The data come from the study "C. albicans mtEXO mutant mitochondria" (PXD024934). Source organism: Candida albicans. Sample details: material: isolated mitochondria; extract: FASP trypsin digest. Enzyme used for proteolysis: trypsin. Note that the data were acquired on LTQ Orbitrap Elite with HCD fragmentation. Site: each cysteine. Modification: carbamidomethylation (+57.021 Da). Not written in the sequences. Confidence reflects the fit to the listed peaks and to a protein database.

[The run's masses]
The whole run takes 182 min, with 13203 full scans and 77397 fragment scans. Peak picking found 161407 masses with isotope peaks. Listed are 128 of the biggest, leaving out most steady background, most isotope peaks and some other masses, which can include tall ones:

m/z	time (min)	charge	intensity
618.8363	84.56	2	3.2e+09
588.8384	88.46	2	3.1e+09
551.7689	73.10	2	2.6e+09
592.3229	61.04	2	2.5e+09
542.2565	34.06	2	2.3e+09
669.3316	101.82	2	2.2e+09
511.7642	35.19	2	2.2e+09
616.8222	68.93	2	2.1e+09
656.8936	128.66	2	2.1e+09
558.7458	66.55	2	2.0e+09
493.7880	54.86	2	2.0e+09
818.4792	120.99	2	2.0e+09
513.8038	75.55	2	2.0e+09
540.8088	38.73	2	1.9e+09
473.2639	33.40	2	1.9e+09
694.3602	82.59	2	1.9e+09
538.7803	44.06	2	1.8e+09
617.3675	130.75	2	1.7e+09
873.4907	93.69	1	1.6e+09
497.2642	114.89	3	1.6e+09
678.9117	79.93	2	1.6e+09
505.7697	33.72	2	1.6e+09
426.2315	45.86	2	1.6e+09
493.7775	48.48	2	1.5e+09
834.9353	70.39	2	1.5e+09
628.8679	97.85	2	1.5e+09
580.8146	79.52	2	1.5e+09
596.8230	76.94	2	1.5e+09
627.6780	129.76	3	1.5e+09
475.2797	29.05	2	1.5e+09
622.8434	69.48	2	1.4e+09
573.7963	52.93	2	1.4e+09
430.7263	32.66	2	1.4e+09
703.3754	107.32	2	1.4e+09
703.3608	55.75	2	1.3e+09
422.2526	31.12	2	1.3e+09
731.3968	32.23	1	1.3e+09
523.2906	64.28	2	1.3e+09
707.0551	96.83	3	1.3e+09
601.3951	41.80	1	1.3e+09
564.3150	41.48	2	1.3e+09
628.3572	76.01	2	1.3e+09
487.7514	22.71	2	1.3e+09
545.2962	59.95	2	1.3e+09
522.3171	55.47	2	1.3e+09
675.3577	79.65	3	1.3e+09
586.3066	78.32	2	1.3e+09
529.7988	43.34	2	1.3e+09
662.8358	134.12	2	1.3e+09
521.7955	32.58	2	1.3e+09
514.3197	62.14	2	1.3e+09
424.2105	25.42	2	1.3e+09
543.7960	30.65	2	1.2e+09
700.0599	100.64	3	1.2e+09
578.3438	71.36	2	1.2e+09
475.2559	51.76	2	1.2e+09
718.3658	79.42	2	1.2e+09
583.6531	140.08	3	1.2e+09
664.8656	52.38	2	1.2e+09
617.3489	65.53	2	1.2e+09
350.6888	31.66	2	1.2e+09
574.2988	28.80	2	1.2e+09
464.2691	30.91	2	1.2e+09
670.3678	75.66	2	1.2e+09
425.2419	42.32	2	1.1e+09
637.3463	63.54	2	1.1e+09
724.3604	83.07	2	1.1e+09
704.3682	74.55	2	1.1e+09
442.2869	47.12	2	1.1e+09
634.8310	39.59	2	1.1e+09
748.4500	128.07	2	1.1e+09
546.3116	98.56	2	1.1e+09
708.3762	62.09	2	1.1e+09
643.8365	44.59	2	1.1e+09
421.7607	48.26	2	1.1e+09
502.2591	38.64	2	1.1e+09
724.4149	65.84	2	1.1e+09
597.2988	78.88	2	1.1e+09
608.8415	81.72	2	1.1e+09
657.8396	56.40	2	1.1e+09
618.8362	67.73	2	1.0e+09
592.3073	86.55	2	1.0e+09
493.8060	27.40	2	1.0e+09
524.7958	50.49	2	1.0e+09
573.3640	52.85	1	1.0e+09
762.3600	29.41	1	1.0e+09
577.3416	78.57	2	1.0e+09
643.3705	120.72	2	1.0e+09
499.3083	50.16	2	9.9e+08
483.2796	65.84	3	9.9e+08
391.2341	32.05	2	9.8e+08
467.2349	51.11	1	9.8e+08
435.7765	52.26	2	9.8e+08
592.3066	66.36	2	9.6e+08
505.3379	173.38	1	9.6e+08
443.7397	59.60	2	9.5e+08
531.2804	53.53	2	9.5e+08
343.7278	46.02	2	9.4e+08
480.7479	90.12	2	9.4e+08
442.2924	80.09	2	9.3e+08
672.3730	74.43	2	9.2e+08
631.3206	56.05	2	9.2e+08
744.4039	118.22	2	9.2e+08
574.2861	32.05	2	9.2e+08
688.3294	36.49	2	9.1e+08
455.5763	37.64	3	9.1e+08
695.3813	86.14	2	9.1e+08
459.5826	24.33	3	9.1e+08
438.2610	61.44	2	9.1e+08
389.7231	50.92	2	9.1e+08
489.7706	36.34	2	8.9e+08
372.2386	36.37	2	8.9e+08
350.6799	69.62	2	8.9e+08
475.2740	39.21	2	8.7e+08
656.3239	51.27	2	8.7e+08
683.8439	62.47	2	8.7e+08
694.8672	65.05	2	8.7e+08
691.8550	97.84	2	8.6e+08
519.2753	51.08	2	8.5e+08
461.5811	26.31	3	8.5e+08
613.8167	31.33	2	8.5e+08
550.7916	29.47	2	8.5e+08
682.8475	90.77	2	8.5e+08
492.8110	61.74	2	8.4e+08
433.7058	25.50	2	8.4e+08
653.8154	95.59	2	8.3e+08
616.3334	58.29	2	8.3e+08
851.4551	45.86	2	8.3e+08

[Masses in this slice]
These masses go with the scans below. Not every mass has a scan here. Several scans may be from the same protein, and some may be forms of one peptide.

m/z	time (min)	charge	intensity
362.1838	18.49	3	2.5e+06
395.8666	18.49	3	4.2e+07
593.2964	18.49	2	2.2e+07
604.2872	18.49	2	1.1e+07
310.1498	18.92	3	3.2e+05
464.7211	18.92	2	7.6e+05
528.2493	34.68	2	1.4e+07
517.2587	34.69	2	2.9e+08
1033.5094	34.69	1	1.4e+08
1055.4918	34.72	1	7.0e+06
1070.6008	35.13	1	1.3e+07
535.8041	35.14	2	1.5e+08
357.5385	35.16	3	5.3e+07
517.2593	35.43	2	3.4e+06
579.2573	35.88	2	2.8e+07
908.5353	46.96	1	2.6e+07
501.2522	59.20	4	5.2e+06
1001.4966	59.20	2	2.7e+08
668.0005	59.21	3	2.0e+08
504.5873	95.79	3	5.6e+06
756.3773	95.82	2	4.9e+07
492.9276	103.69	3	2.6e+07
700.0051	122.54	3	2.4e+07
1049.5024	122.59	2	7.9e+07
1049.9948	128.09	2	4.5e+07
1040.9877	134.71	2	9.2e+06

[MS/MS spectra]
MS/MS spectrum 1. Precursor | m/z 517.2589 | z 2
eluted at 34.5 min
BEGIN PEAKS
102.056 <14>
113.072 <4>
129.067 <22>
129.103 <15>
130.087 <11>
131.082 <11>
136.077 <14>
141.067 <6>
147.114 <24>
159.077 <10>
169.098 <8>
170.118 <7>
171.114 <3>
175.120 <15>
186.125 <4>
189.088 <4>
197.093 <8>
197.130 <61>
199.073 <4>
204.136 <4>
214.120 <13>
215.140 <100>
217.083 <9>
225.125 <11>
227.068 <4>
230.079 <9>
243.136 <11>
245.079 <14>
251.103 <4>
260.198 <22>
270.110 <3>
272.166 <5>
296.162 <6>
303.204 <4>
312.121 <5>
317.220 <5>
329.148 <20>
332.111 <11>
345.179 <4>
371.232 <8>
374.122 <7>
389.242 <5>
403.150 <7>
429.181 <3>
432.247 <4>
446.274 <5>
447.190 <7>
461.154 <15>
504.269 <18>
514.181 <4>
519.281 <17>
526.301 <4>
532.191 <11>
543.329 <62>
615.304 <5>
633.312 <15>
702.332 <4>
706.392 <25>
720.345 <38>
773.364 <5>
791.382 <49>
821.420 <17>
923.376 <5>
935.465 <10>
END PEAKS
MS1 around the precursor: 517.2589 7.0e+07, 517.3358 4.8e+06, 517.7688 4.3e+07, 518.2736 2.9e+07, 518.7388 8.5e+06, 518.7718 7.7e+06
Rank 1: EIASEDEIK 0.99
Source protein: Pyruvate dehydrogenase E1 component subunit alpha (PDA1, Q5A0Z9)
Annotated peaks: 147.114 is y1; 260.198 is y2; 389.242 is y3; 504.269 is y4; 633.312 is y5; 720.345 is y6; 791.382 is y7; 243.136 is b2; 129.103 is y1-H2O; 130.087 is y1-NH3; 371.232 is y3-H2O; 615.304 is y5-H2O; 702.332 is y6-H2O; 225.125 is b2-H2O; 296.162 is b3-H2O; 102.056 is a1; 215.140 is a2; 131.082 is internal AS-CO; 141.067 is internal AS-H2O; 159.077 is internal AS; 189.088 is internal SE-CO; 199.073 is internal SE-H2O; 217.083 is internal SE; 227.068 is internal ED-H2O; 245.079 is internal ED; 332.111 is internal SED; 374.122 is internal EDE; 403.150 is internal ASED; 461.154 is internal SEDE
Further peaks fit a co-eluting peptide: VNDYPTAVR (2+), giving 175.120 is y1; 214.120 is b2; 329.148 is b3; 446.274 is y4; 543.329 is y5; 706.392 is y6; 821.420 is y7; 935.465 is y8

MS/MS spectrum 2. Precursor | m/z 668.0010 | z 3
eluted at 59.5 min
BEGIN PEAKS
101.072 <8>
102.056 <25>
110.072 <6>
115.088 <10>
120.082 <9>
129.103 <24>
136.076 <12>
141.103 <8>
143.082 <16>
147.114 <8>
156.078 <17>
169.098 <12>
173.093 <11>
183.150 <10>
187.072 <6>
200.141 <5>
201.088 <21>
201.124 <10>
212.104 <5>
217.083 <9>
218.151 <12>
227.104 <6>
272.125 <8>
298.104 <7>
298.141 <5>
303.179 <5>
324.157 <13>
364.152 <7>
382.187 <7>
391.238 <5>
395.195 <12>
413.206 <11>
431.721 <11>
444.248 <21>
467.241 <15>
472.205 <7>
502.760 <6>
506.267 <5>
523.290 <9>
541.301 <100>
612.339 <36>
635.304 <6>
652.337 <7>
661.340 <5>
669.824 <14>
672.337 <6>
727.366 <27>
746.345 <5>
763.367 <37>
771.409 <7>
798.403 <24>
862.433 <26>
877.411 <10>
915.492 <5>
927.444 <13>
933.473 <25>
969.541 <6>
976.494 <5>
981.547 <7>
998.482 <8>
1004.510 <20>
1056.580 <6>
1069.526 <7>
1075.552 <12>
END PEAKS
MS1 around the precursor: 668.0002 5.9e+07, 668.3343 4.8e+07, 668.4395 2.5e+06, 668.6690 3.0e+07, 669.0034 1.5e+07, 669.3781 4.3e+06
Rank 1: KYVDEQVAAAEADAPPEAK 0.99
Source protein: Pyruvate dehydrogenase E1 component subunit alpha (PDA1, Q5A0Z9)
Annotated peaks: 147.114 is y1; 218.151 is y2; 444.248 is y4; 541.301 is y5; 612.339 is y6; 727.366 is y7; 798.403 is y8; 927.444 is y9; 998.482 is y10; 1069.526 is y11; 391.238 is b3; 506.267 is b4; 635.304 is b5; 763.367 is b6; 382.187 is b6++; 862.433 is b7; 431.721 is b7++; 933.473 is b8; 467.241 is b8++; 1004.510 is b9; 502.760 is b9++; 1075.552 is b10; 129.103 is y1-H2O; 200.141 is y2-H2O; 201.124 is y2-NH3; 523.290 is y5-H2O; 746.345 is b6-NH3; 115.088 is internal AA-CO; 141.103 is internal AP-CO; 143.082 is internal AA; 169.098 is internal AP; 173.093 is internal AE-CO; 187.072 is internal AD; 201.088 is internal AE; 227.104 is internal PE; 272.125 is internal AAE; 298.141 is internal PEA; 324.157 is internal PPE; 395.195 is internal APPE; 472.205 is internal VDEQ; 101.072 is imm(Q); 102.056 is imm(E); 136.076 is imm(Y)

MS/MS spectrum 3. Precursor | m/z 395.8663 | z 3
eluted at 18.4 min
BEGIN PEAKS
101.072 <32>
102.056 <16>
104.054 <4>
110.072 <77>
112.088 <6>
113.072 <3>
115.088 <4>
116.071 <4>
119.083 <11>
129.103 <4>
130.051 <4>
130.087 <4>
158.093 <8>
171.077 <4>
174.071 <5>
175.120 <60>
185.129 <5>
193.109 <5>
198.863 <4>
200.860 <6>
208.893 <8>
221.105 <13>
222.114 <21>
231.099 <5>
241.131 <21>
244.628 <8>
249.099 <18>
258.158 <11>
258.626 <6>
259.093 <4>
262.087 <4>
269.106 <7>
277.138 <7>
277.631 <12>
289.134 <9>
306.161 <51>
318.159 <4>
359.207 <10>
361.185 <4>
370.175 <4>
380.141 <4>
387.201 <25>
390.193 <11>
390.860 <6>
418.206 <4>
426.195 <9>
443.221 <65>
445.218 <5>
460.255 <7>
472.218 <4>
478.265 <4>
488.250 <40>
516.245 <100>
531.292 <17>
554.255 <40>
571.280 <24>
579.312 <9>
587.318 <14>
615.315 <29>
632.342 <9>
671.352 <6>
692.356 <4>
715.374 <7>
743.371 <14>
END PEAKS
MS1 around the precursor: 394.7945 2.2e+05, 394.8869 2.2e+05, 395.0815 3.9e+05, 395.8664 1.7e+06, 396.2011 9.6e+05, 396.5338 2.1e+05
Rank 1: TREEVQHMR 0.99
Source protein: Pyruvate dehydrogenase E1 component subunit alpha (PDA1, Q5A0Z9)
Annotated peaks: 175.120 is y1; 306.161 is y2; 443.221 is y3; 222.114 is y3++; 571.280 is y4; 258.158 is b2; 387.201 is b3; 516.245 is b4; 258.626 is b4++; 615.315 is b5; 743.371 is b6; 158.093 is y1-NH3; 289.134 is y2-NH3; 426.195 is y3-NH3; 554.255 is y4-NH3; 277.631 is y4-NH3++; 241.131 is b2-NH3; 370.175 is b3-NH3; 359.207 is a3; 488.250 is a4; 587.318 is a5; 715.374 is a6; 390.193 is precursor-NH3+++; 231.099 is internal EE-CO; 259.093 is internal EE; 269.106 is internal HM; 101.072 is imm(Q); 102.056 is imm(E); 104.054 is imm(M); 110.072 is imm(H); 112.088 is imm(R-NH3)

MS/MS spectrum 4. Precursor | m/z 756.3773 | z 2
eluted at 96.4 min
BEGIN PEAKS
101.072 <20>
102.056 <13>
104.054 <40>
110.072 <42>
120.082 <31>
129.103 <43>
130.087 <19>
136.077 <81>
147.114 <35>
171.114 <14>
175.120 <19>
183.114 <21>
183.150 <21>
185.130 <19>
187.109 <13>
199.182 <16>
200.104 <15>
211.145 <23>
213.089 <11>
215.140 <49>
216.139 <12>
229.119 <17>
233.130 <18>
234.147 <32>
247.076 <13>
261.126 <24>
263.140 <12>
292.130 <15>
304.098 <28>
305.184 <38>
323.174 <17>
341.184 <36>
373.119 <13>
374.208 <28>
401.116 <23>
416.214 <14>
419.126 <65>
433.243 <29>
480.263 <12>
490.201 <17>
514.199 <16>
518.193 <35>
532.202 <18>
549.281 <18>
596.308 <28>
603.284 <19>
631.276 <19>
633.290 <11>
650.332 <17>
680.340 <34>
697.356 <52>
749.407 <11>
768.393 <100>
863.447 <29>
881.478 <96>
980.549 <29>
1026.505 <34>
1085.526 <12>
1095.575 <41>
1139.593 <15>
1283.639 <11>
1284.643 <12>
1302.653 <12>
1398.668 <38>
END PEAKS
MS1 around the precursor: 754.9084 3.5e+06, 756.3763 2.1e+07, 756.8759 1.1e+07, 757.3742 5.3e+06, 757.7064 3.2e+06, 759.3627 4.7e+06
Rank 1: IN[Deamidated]GMDVLATYQASK 0.99
Source protein: Pyruvate dehydrogenase E1 component subunit alpha (PDA1, Q5A0Z9)
Annotated peaks: 147.114 is y1; 234.147 is y2; 305.184 is y3; 433.243 is y4; 596.308 is y5; 697.356 is y6; 768.393 is y7; 881.478 is y8; 980.549 is y9; 1095.575 is y10; 1283.639 is y12; 1398.668 is y13; 229.119 is b2; 631.276 is b6; 129.103 is y1-H2O; 130.087 is y1-NH3; 416.214 is y4-NH3; 514.199 is b5-H2O; 603.284 is a6; 185.130 is internal LA; 200.104 is internal QA; 247.076 is internal MD; 292.130 is internal YQ; 304.098 is internal N[Deamidated]GM; 419.126 is internal N[Deamidated]GMD; 101.072 is imm(Q); 104.054 is imm(M); 136.077 is imm(Y); 1284.643 is y12 iso1

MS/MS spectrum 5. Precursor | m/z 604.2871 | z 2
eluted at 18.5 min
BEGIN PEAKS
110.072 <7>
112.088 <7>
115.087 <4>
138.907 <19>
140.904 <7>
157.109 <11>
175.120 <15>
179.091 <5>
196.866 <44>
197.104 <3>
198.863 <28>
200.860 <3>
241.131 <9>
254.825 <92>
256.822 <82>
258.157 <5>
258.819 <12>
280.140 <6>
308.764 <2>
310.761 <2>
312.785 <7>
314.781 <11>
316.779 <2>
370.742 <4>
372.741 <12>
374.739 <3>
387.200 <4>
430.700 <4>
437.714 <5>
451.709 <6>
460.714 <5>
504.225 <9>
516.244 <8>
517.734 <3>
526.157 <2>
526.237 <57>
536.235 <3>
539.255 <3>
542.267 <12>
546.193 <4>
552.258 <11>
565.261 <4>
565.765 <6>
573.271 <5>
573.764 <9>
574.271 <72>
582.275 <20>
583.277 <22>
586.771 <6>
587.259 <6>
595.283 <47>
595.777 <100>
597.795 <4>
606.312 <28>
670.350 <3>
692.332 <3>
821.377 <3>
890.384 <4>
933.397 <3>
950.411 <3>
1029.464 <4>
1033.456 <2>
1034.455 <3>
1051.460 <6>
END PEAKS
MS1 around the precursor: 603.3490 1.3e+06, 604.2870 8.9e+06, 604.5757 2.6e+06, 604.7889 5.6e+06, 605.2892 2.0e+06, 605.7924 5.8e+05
Compared with scan 3, this peptide measures about 21.98 Da heavier. The peaks in common include that scan's b2, b3 and y1.
Rank 1: TREEVQHMR and a sodium ion in place of a proton (+21.982 Da), position not fixed by the fragments 0.50 or anything else 0.50
Source protein: Pyruvate dehydrogenase E1 component subunit alpha (PDA1, Q5A0Z9), if the peptide is right
Annotated peaks: 175.120 is y1; 670.350 is y5; 821.377 is y6; 950.411 is y7; 258.157 is b2; 387.200 is b3; 451.709 is b7++; 1033.456 is b8; 157.109 is y1-H2O; 933.397 is y7-NH3; 241.131 is b2-NH3; 595.283 is precursor-H2O++; 595.777 is precursor-NH3++; 110.072 is imm(H); 112.088 is imm(R-NH3); 1034.455 is b8 iso1

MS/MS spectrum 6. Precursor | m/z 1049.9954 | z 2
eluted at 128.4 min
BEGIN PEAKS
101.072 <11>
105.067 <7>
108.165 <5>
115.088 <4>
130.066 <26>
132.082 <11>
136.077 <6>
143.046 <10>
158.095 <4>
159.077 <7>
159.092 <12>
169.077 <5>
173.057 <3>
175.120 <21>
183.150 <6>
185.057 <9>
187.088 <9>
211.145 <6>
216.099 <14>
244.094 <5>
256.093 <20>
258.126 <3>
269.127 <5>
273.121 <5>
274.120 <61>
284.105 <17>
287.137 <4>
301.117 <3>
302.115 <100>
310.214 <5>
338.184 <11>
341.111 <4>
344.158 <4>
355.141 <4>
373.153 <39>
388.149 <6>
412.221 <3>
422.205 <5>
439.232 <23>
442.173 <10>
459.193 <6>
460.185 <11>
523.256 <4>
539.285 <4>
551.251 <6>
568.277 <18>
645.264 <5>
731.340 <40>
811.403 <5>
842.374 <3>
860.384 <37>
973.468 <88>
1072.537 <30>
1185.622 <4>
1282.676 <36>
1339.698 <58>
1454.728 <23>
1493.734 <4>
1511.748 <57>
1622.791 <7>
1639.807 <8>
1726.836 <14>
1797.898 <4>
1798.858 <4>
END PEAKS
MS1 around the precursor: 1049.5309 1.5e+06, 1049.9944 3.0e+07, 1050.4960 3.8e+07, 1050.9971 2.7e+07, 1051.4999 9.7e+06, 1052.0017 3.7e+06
Rank 1: DWASQGN[Deamidated]GPLVLEYETYR 0.99
Source protein: Pyruvate dehydrogenase E1 component subunit alpha (PDA1, Q5A0Z9)
Annotated peaks: 175.120 is y1; 338.184 is y2; 439.232 is y3; 568.277 is y4; 731.340 is y5; 860.384 is y6; 973.468 is y7; 1072.537 is y8; 1185.622 is y9; 1282.676 is y10; 1339.698 is y11; 1454.728 is y12; 1511.748 is y13; 1639.807 is y14; 1726.836 is y15; 302.115 is b2; 373.153 is b3; 460.185 is b4; 645.264 is b6; 158.095 is y1-NH3; 422.205 is y3-NH3; 551.251 is y4-NH3; 842.374 is y6-H2O; 1493.734 is y13-H2O; 1622.791 is y14-NH3; 811.403 is y14-H2O++; 284.105 is b2-H2O; 355.141 is b3-H2O; 442.173 is b4-H2O; 274.120 is a2; 159.077 is internal AS; 173.057 is internal GN[Deamidated]; 183.150 is internal PL-CO; 211.145 is internal PL; 216.099 is internal SQ; 258.126 is internal WA; 269.127 is internal ASQ-H2O; 273.121 is internal SQG; 287.137 is internal ASQ; 301.117 is internal QGN[Deamidated]; 310.214 is internal PLV; 344.158 is internal ASQG; 388.149 is internal SQGN[Deamidated]; 101.072 is imm(Q); 136.077 is imm(Y); 159.092 is imm(W)

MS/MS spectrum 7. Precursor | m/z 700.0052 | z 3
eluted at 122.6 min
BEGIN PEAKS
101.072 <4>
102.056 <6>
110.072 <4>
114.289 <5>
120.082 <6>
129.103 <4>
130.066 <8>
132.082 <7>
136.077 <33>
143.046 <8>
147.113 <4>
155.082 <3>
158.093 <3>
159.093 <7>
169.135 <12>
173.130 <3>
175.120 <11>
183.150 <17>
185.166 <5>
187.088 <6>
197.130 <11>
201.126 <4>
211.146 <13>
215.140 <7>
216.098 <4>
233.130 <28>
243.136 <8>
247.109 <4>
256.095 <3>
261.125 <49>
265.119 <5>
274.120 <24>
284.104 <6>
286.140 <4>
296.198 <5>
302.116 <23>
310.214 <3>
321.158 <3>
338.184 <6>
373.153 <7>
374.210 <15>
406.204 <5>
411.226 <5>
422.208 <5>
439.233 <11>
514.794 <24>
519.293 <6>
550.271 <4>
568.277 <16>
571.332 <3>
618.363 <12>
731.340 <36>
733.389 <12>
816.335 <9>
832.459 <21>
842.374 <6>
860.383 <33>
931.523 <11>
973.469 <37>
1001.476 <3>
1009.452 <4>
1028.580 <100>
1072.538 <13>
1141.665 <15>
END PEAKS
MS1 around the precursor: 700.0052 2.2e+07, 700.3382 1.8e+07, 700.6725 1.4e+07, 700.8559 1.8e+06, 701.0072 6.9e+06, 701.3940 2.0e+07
Compared with scan 6, the neutral mass is about 0.98 Da lighter. The peaks in common include that scan's y1, y2, y3, y4, y5, y6, y7 and y8.
Rank 1: DWASQGNGPLVLEYETYR 0.99
Source protein: Pyruvate dehydrogenase E1 component subunit alpha (PDA1, Q5A0Z9)
Annotated peaks: 175.120 is y1; 338.184 is y2; 439.233 is y3; 568.277 is y4; 731.340 is y5; 860.383 is y6; 973.469 is y7; 1072.538 is y8; 302.116 is b2; 373.153 is b3; 816.335 is b8; 158.093 is y1-NH3; 321.158 is y2-NH3; 422.208 is y3-NH3; 550.271 is y4-H2O; 842.374 is y6-H2O; 284.104 is b2-H2O; 1009.452 is b10-NH3; 274.120 is a2; 310.214 is internal PLV; 101.072 is imm(Q); 102.056 is imm(E); 136.077 is imm(Y); 159.093 is imm(W)

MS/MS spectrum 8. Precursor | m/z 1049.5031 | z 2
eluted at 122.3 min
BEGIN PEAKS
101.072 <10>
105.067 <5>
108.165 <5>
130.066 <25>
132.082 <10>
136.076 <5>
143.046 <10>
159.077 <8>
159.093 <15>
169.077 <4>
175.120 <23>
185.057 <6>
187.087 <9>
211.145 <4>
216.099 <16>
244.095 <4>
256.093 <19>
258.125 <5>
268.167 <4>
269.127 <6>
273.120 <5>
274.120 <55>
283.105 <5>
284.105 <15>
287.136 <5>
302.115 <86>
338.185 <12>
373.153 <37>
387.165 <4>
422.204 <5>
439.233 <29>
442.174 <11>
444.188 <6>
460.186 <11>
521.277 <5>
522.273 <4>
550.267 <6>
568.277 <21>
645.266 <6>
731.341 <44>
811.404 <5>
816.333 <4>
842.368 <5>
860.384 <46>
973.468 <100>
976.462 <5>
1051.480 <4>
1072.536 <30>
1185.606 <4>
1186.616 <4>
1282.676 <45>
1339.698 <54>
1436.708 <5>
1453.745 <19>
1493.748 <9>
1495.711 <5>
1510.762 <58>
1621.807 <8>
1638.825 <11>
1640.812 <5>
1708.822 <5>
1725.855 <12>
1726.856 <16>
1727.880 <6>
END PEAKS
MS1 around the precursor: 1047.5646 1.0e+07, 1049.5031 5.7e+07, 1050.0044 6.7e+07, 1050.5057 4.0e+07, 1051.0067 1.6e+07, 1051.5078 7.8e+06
The same neutral mass as scan 7, at another charge and at about the same time. Shared peaks include that scan's y1, y2, y3, y4, y5, y6, y7 and y8.
Rank 1: DWASQGNGPLVLEYETYR 0.99
Source protein: Pyruvate dehydrogenase E1 component subunit alpha (PDA1, Q5A0Z9)
Annotated peaks: 175.120 is y1; 338.185 is y2; 439.233 is y3; 568.277 is y4; 731.341 is y5; 860.384 is y6; 973.468 is y7; 1072.536 is y8; 1282.676 is y10; 1339.698 is y11; 1453.745 is y12; 1510.762 is y13; 1638.825 is y14; 1725.855 is y15; 302.115 is b2; 373.153 is b3; 460.186 is b4; 645.266 is b6; 816.333 is b8; 422.204 is y3-NH3; 550.267 is y4-H2O; 842.368 is y6-H2O; 1436.708 is y12-NH3; 1493.748 is y13-NH3; 1621.807 is y14-NH3; 811.404 is y14-NH3++; 1708.822 is y15-NH3; 284.105 is b2-H2O; 442.174 is b4-H2O; 274.120 is a2; 159.077 is internal AS; 211.145 is internal PL; 216.099 is internal SQ; 258.125 is internal WA; 268.167 is internal GPL; 269.127 is internal NGP; 273.120 is internal SQG; 287.136 is internal ASQ; 387.165 is internal SQGN; 101.072 is imm(Q); 136.076 is imm(Y); 159.093 is imm(W); 1726.856 is y15 iso1

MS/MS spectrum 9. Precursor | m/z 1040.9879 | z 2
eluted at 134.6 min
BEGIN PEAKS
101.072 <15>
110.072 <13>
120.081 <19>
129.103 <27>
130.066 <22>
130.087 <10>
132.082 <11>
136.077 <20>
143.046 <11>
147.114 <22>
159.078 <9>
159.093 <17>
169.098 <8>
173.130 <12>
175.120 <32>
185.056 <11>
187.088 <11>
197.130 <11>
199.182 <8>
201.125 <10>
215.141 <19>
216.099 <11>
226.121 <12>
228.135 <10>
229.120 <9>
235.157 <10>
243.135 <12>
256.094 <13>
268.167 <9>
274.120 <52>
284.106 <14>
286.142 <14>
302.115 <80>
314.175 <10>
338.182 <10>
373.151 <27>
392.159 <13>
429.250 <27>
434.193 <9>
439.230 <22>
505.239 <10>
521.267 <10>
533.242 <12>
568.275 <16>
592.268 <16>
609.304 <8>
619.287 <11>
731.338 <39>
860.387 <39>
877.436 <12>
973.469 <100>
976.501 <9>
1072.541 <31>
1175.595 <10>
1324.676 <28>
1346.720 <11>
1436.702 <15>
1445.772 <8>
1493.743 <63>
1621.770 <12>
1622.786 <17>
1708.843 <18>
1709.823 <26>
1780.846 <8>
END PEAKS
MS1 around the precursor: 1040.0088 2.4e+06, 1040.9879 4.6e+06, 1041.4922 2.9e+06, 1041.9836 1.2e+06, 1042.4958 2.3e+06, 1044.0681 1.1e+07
Compared with scan 8, this peptide measures about 17.03 Da lighter. Recurring here: scan 8's y1, y2, y3, y4, y5, y6, y7 and y8. Moved by the same mass: scan 8's y12 to 1436.702, y13 to 1493.743, y14 to 1621.770, y15 to 1708.843.
Rank 1: DWASQGN[Ammonia-loss]GPLVLEYETYR 0.70 or anything else 0.30
Source protein: Pyruvate dehydrogenase E1 component subunit alpha (PDA1, Q5A0Z9), if the peptide is right
Annotated peaks: 175.120 is y1; 338.182 is y2; 439.230 is y3; 568.275 is y4; 731.338 is y5; 860.387 is y6; 973.469 is y7; 1072.541 is y8; 1436.702 is y12; 1493.743 is y13; 1621.770 is y14; 1708.843 is y15; 302.115 is b2; 373.151 is b3; 284.106 is b2-H2O; 274.120 is a2; 159.078 is internal AS; 215.141 is internal LE-CO; 216.099 is internal SQ; 243.135 is internal LE; 268.167 is internal GPL; 101.072 is imm(Q); 136.077 is imm(Y); 159.093 is imm(W); 1622.786 is y14 iso1

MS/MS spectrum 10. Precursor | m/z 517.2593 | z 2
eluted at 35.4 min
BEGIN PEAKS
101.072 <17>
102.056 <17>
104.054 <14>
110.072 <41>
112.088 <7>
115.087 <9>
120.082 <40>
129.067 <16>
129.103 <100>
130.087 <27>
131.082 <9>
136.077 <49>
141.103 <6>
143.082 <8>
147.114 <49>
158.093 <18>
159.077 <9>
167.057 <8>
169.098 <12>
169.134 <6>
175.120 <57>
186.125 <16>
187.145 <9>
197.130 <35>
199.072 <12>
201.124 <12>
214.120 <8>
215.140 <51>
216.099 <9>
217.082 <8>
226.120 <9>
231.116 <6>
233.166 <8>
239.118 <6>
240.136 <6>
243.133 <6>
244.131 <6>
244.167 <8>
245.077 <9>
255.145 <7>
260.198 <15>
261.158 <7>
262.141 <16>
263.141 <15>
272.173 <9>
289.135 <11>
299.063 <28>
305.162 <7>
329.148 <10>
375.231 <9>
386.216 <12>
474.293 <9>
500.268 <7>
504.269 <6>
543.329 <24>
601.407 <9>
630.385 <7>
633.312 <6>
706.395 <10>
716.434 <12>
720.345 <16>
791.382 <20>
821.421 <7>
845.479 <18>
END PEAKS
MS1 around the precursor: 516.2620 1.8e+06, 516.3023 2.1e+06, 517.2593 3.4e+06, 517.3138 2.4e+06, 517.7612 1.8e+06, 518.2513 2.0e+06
The same precursor as scan 1. The peaks in common include that scan's b2, y1, y2, y4, y5, y6 and y7.
Rank 1: EIASEDEIK 0.99
Source protein: Pyruvate dehydrogenase E1 component subunit alpha (PDA1, Q5A0Z9)
Annotated peaks: 147.114 is y1; 260.198 is y2; 504.269 is y4; 633.312 is y5; 720.345 is y6; 791.382 is y7; 243.133 is b2; 129.103 is y1-H2O; 130.087 is y1-NH3; 102.056 is a1; 215.140 is a2

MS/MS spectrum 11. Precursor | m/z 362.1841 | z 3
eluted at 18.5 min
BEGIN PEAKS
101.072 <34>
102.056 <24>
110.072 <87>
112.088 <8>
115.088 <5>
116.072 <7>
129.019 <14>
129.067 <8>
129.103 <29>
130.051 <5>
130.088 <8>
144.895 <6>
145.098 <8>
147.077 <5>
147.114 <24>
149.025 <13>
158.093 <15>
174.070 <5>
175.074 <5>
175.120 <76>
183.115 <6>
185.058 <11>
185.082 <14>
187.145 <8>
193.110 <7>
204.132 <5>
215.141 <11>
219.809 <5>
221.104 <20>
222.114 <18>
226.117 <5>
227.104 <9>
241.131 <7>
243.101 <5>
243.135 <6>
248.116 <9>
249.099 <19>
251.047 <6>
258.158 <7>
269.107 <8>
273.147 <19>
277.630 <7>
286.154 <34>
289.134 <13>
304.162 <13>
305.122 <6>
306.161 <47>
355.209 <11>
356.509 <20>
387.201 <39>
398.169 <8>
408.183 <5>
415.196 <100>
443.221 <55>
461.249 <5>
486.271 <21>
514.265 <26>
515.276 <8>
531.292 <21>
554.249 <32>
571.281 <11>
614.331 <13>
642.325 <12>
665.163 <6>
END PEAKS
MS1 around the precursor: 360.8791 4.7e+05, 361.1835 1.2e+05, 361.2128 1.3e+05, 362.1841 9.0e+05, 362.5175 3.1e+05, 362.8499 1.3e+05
Compared with scan 3, the neutral mass is about 101.05 Da lighter. The two peak together, so the shorter may have broken off the longer in the ion source. Shared peaks include that scan's y1, y2, y3, y3++ and y4. Moved by the same mass: that scan's b3 to 286.154 (b2 here), b4 to 415.196 (b3 here), b5 to 514.265 (b4 here), b6 to 642.325 (b5 here).
Rank 1: REEVQHMR 0.99
Source protein: Pyruvate dehydrogenase E1 component subunit alpha (PDA1, Q5A0Z9)
Annotated peaks: 175.120 is y1; 306.161 is y2; 443.221 is y3; 222.114 is y3++; 571.281 is y4; 286.154 is b2; 415.196 is b3; 514.265 is b4; 642.325 is b5; 158.093 is y1-NH3; 289.134 is y2-NH3; 554.249 is y4-NH3; 277.630 is y4-NH3++; 398.169 is b3-NH3; 258.158 is a2; 387.201 is a3; 486.271 is a4; 614.331 is a5; 356.509 is precursor-NH3+++; 269.107 is internal HM; 101.072 is imm(Q); 102.056 is imm(E); 110.072 is imm(H); 112.088 is imm(R-NH3)

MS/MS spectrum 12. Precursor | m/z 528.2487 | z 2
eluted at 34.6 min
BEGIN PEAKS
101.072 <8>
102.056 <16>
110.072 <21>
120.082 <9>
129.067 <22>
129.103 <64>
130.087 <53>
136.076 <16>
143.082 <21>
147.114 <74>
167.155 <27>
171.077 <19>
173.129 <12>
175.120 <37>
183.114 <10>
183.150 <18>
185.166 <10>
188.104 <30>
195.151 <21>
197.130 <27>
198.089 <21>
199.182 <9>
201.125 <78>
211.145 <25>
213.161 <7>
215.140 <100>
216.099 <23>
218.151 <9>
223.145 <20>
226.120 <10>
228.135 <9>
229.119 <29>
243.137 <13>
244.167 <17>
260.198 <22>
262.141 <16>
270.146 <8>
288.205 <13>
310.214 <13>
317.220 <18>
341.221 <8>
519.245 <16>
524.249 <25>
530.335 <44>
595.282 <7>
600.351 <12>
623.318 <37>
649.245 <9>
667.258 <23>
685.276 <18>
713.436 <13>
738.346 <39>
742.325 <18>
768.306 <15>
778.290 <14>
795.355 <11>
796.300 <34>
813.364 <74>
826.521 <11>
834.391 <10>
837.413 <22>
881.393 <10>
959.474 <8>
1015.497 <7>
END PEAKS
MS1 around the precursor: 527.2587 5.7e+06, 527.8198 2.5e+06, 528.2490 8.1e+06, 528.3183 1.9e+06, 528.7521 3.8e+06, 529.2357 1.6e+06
Relative to scan 10, this peptide measures about 21.98 Da heavier. Recurring here: scan 10's b2, y1 and y2. Shifted by that mass: that scan's y6 to 742.325, y7 to 813.364.
Rank 1: EIASEDEIK, carrying a sodium ion in place of a proton (+21.982 Da) at an undetermined site 0.90
Source protein: Pyruvate dehydrogenase E1 component subunit alpha (PDA1, Q5A0Z9)
Annotated peaks: 147.114 is y1; 260.198 is y2; 742.325 is y6; 813.364 is y7; 243.137 is b2; 796.300 is b7; 129.103 is y1-H2O; 130.087 is y1-NH3; 795.355 is y7-H2O; 778.290 is b7-H2O; 102.056 is a1; 215.140 is a2; 768.306 is a7; 519.245 is precursor-H2O++

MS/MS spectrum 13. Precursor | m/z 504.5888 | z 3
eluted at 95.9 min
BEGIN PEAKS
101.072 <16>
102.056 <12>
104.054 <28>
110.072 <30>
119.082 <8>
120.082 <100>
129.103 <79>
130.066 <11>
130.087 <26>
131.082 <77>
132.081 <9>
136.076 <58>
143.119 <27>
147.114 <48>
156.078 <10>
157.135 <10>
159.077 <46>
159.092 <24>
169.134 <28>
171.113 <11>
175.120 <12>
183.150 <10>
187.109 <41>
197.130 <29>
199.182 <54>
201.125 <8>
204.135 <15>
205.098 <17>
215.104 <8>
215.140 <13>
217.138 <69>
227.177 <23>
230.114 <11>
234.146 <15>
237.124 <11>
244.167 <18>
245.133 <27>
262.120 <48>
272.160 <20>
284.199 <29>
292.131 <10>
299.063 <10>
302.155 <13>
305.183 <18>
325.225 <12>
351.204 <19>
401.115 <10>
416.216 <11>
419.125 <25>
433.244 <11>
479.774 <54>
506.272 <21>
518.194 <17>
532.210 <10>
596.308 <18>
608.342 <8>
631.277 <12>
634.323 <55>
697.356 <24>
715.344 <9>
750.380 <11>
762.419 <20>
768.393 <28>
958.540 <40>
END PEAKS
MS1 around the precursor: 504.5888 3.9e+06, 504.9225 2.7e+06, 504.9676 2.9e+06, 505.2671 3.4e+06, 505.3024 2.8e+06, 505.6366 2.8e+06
Same neutral mass as scan 4, in a different charge state. The peaks in common include scan 4's b6, y1, y2, y3, y4, y5, y6 and y7.
Rank 1: IN[Deamidated]GMDVLATYQASK 0.95
Source protein: Pyruvate dehydrogenase E1 component subunit alpha (PDA1, Q5A0Z9)
Annotated peaks: 147.114 is y1; 234.146 is y2; 305.183 is y3; 433.244 is y4; 596.308 is y5; 697.356 is y6; 768.393 is y7; 532.210 is b5; 631.277 is b6; 129.103 is y1-H2O; 130.087 is y1-NH3; 416.216 is y4-NH3; 750.380 is y7-H2O; 201.125 is a2; 284.199 is internal VLA; 419.125 is internal N[Deamidated]GMD; 101.072 is imm(Q); 104.054 is imm(M); 136.076 is imm(Y)

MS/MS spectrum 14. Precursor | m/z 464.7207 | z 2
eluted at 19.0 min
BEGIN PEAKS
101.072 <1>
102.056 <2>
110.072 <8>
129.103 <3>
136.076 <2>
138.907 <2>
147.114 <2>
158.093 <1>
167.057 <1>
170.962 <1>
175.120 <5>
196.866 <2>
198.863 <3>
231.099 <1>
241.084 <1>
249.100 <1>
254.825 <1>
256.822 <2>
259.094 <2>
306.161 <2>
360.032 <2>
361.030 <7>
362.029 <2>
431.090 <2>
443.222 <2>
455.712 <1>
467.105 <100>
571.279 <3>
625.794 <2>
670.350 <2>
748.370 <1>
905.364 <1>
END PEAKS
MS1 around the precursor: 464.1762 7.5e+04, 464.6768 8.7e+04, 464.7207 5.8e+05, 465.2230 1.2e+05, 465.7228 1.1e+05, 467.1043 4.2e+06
Against scan 11, this peptide measures about 156.10 Da lighter. The peaks in common include scan 11's y1, y2, y3 and y4. Shifted by that mass: scan 11's b3 to 259.094 (b2 here).
Rank 1: EEVQHMR 0.99
Source protein: Pyruvate dehydrogenase E1 component subunit alpha (PDA1, Q5A0Z9)
Annotated peaks: 175.120 is y1; 306.161 is y2; 443.222 is y3; 571.279 is y4; 670.350 is y5; 259.094 is b2; 158.093 is y1-NH3; 241.084 is b2-H2O; 102.056 is a1; 231.099 is a2; 455.712 is precursor-H2O++; 101.072 is imm(Q); 110.072 is imm(H)

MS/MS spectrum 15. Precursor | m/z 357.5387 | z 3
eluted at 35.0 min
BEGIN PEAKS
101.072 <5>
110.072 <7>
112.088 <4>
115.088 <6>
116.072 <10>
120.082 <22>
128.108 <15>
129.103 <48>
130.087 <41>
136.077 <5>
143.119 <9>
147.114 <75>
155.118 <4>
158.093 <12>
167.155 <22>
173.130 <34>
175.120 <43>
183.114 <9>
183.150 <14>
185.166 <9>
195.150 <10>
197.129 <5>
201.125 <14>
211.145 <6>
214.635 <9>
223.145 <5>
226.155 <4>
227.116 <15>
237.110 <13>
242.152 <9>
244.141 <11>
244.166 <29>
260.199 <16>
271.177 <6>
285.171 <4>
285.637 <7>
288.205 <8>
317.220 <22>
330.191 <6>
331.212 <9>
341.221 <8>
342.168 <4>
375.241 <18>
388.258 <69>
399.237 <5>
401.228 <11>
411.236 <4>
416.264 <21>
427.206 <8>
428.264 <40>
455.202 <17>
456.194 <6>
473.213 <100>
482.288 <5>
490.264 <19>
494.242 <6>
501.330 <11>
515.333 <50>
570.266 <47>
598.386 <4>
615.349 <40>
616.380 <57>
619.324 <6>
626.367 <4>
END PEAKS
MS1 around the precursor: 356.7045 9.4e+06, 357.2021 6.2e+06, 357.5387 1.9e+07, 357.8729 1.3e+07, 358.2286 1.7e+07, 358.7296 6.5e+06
Rank 1: SRNDPIAGLK 0.99
Source protein: Pyruvate dehydrogenase E1 component subunit alpha (PDA1, Q5A0Z9)
Annotated peaks: 147.114 is y1; 260.199 is y2; 317.220 is y3; 388.258 is y4; 244.141 is b2; 473.213 is b4; 237.110 is b4++; 570.266 is b5; 285.637 is b5++; 129.103 is y1-H2O; 130.087 is y1-NH3; 227.116 is b2-NH3; 455.202 is b4-H2O; 330.191 is a3; 242.152 is internal IAG; 112.088 is imm(R-NH3)

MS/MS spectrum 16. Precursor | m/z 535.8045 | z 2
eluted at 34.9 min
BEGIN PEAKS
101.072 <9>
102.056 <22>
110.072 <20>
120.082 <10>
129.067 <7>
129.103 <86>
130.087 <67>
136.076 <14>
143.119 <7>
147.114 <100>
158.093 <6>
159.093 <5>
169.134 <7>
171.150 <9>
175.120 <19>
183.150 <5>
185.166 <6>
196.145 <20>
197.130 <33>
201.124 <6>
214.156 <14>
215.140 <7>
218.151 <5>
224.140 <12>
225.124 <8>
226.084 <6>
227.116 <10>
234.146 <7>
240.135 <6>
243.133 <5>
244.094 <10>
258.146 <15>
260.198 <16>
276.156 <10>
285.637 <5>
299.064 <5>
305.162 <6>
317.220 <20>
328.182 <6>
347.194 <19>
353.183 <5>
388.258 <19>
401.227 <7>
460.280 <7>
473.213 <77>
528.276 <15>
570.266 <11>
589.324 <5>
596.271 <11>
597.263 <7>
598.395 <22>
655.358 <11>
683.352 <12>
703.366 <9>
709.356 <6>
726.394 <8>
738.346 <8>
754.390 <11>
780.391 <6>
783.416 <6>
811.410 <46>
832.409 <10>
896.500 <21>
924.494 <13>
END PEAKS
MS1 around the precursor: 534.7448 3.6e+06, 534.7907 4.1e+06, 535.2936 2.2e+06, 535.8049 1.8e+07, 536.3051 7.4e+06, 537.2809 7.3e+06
Same neutral mass as scan 15, in a different charge state and at about the same time. Shared peaks include scan 15's b4, b5, b5++, y1, y2, y3 and y4.
Rank 1: SRNDPIAGLK 0.99
Source protein: Pyruvate dehydrogenase E1 component subunit alpha (PDA1, Q5A0Z9)
Annotated peaks: 147.114 is y1; 260.198 is y2; 317.220 is y3; 388.258 is y4; 598.395 is y6; 473.213 is b4; 570.266 is b5; 285.637 is b5++; 683.352 is b6; 754.390 is b7; 811.410 is b8; 924.494 is b9; 129.103 is y1-H2O; 130.087 is y1-NH3; 227.116 is b2-NH3; 655.358 is a6; 726.394 is a7; 783.416 is a8; 896.500 is a9; 101.072 is internal AG-CO; 129.067 is internal AG

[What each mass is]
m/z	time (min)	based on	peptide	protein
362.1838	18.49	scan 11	REEVQHMR	PDA1
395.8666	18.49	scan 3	TREEVQHMR	PDA1
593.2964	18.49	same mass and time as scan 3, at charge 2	TREEVQHMR	PDA1
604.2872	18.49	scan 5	TREEVQHMR with a sodium ion in place of a proton (+21.982 Da); the site is not settled (uncertain)	PDA1, if the peptide is right
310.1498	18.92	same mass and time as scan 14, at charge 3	EEVQHMR	PDA1
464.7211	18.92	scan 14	EEVQHMR	PDA1
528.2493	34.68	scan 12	EIASEDEIK plus a sodium ion in place of a proton (+21.982 Da), site not determined	PDA1
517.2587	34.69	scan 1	EIASEDEIK	PDA1
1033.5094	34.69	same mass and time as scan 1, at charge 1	EIASEDEIK	PDA1
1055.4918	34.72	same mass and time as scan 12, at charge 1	EIASEDEIK and a sodium ion in place of a proton (+21.982 Da), position not fixed by the fragments	PDA1
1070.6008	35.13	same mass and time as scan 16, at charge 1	SRNDPIAGLK	PDA1
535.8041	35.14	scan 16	SRNDPIAGLK	PDA1
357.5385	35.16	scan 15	SRNDPIAGLK	PDA1
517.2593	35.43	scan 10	EIASEDEIK	PDA1
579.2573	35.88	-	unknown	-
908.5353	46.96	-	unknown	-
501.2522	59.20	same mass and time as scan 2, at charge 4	KYVDEQVAAAEADAPPEAK	PDA1
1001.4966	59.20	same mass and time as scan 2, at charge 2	KYVDEQVAAAEADAPPEAK	PDA1
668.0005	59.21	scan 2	KYVDEQVAAAEADAPPEAK	PDA1
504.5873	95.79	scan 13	IN[Deamidated]GMDVLATYQASK	PDA1
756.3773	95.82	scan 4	IN[Deamidated]GMDVLATYQASK	PDA1
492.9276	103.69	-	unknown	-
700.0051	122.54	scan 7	DWASQGNGPLVLEYETYR	PDA1
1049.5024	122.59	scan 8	DWASQGNGPLVLEYETYR	PDA1
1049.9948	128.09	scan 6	DWASQGN[Deamidated]GPLVLEYETYR	PDA1
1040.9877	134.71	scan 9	DWASQGN[Ammonia-loss]GPLVLEYETYR (uncertain)	PDA1, if the peptide is right

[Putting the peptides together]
- Scans 1, 2, 3, 4, 6, 7, 8, 10, 11, 12, 13, 14, 15 and 16: 8 peptides of Pyruvate dehydrogenase E1 component subunit alpha (PDA1, Q5A0Z9). These scans cover residues 254-267, 271-288, 303-321, 328-336 and 344-362 of its 401 residues. Scans 5 and 9 may belong here too.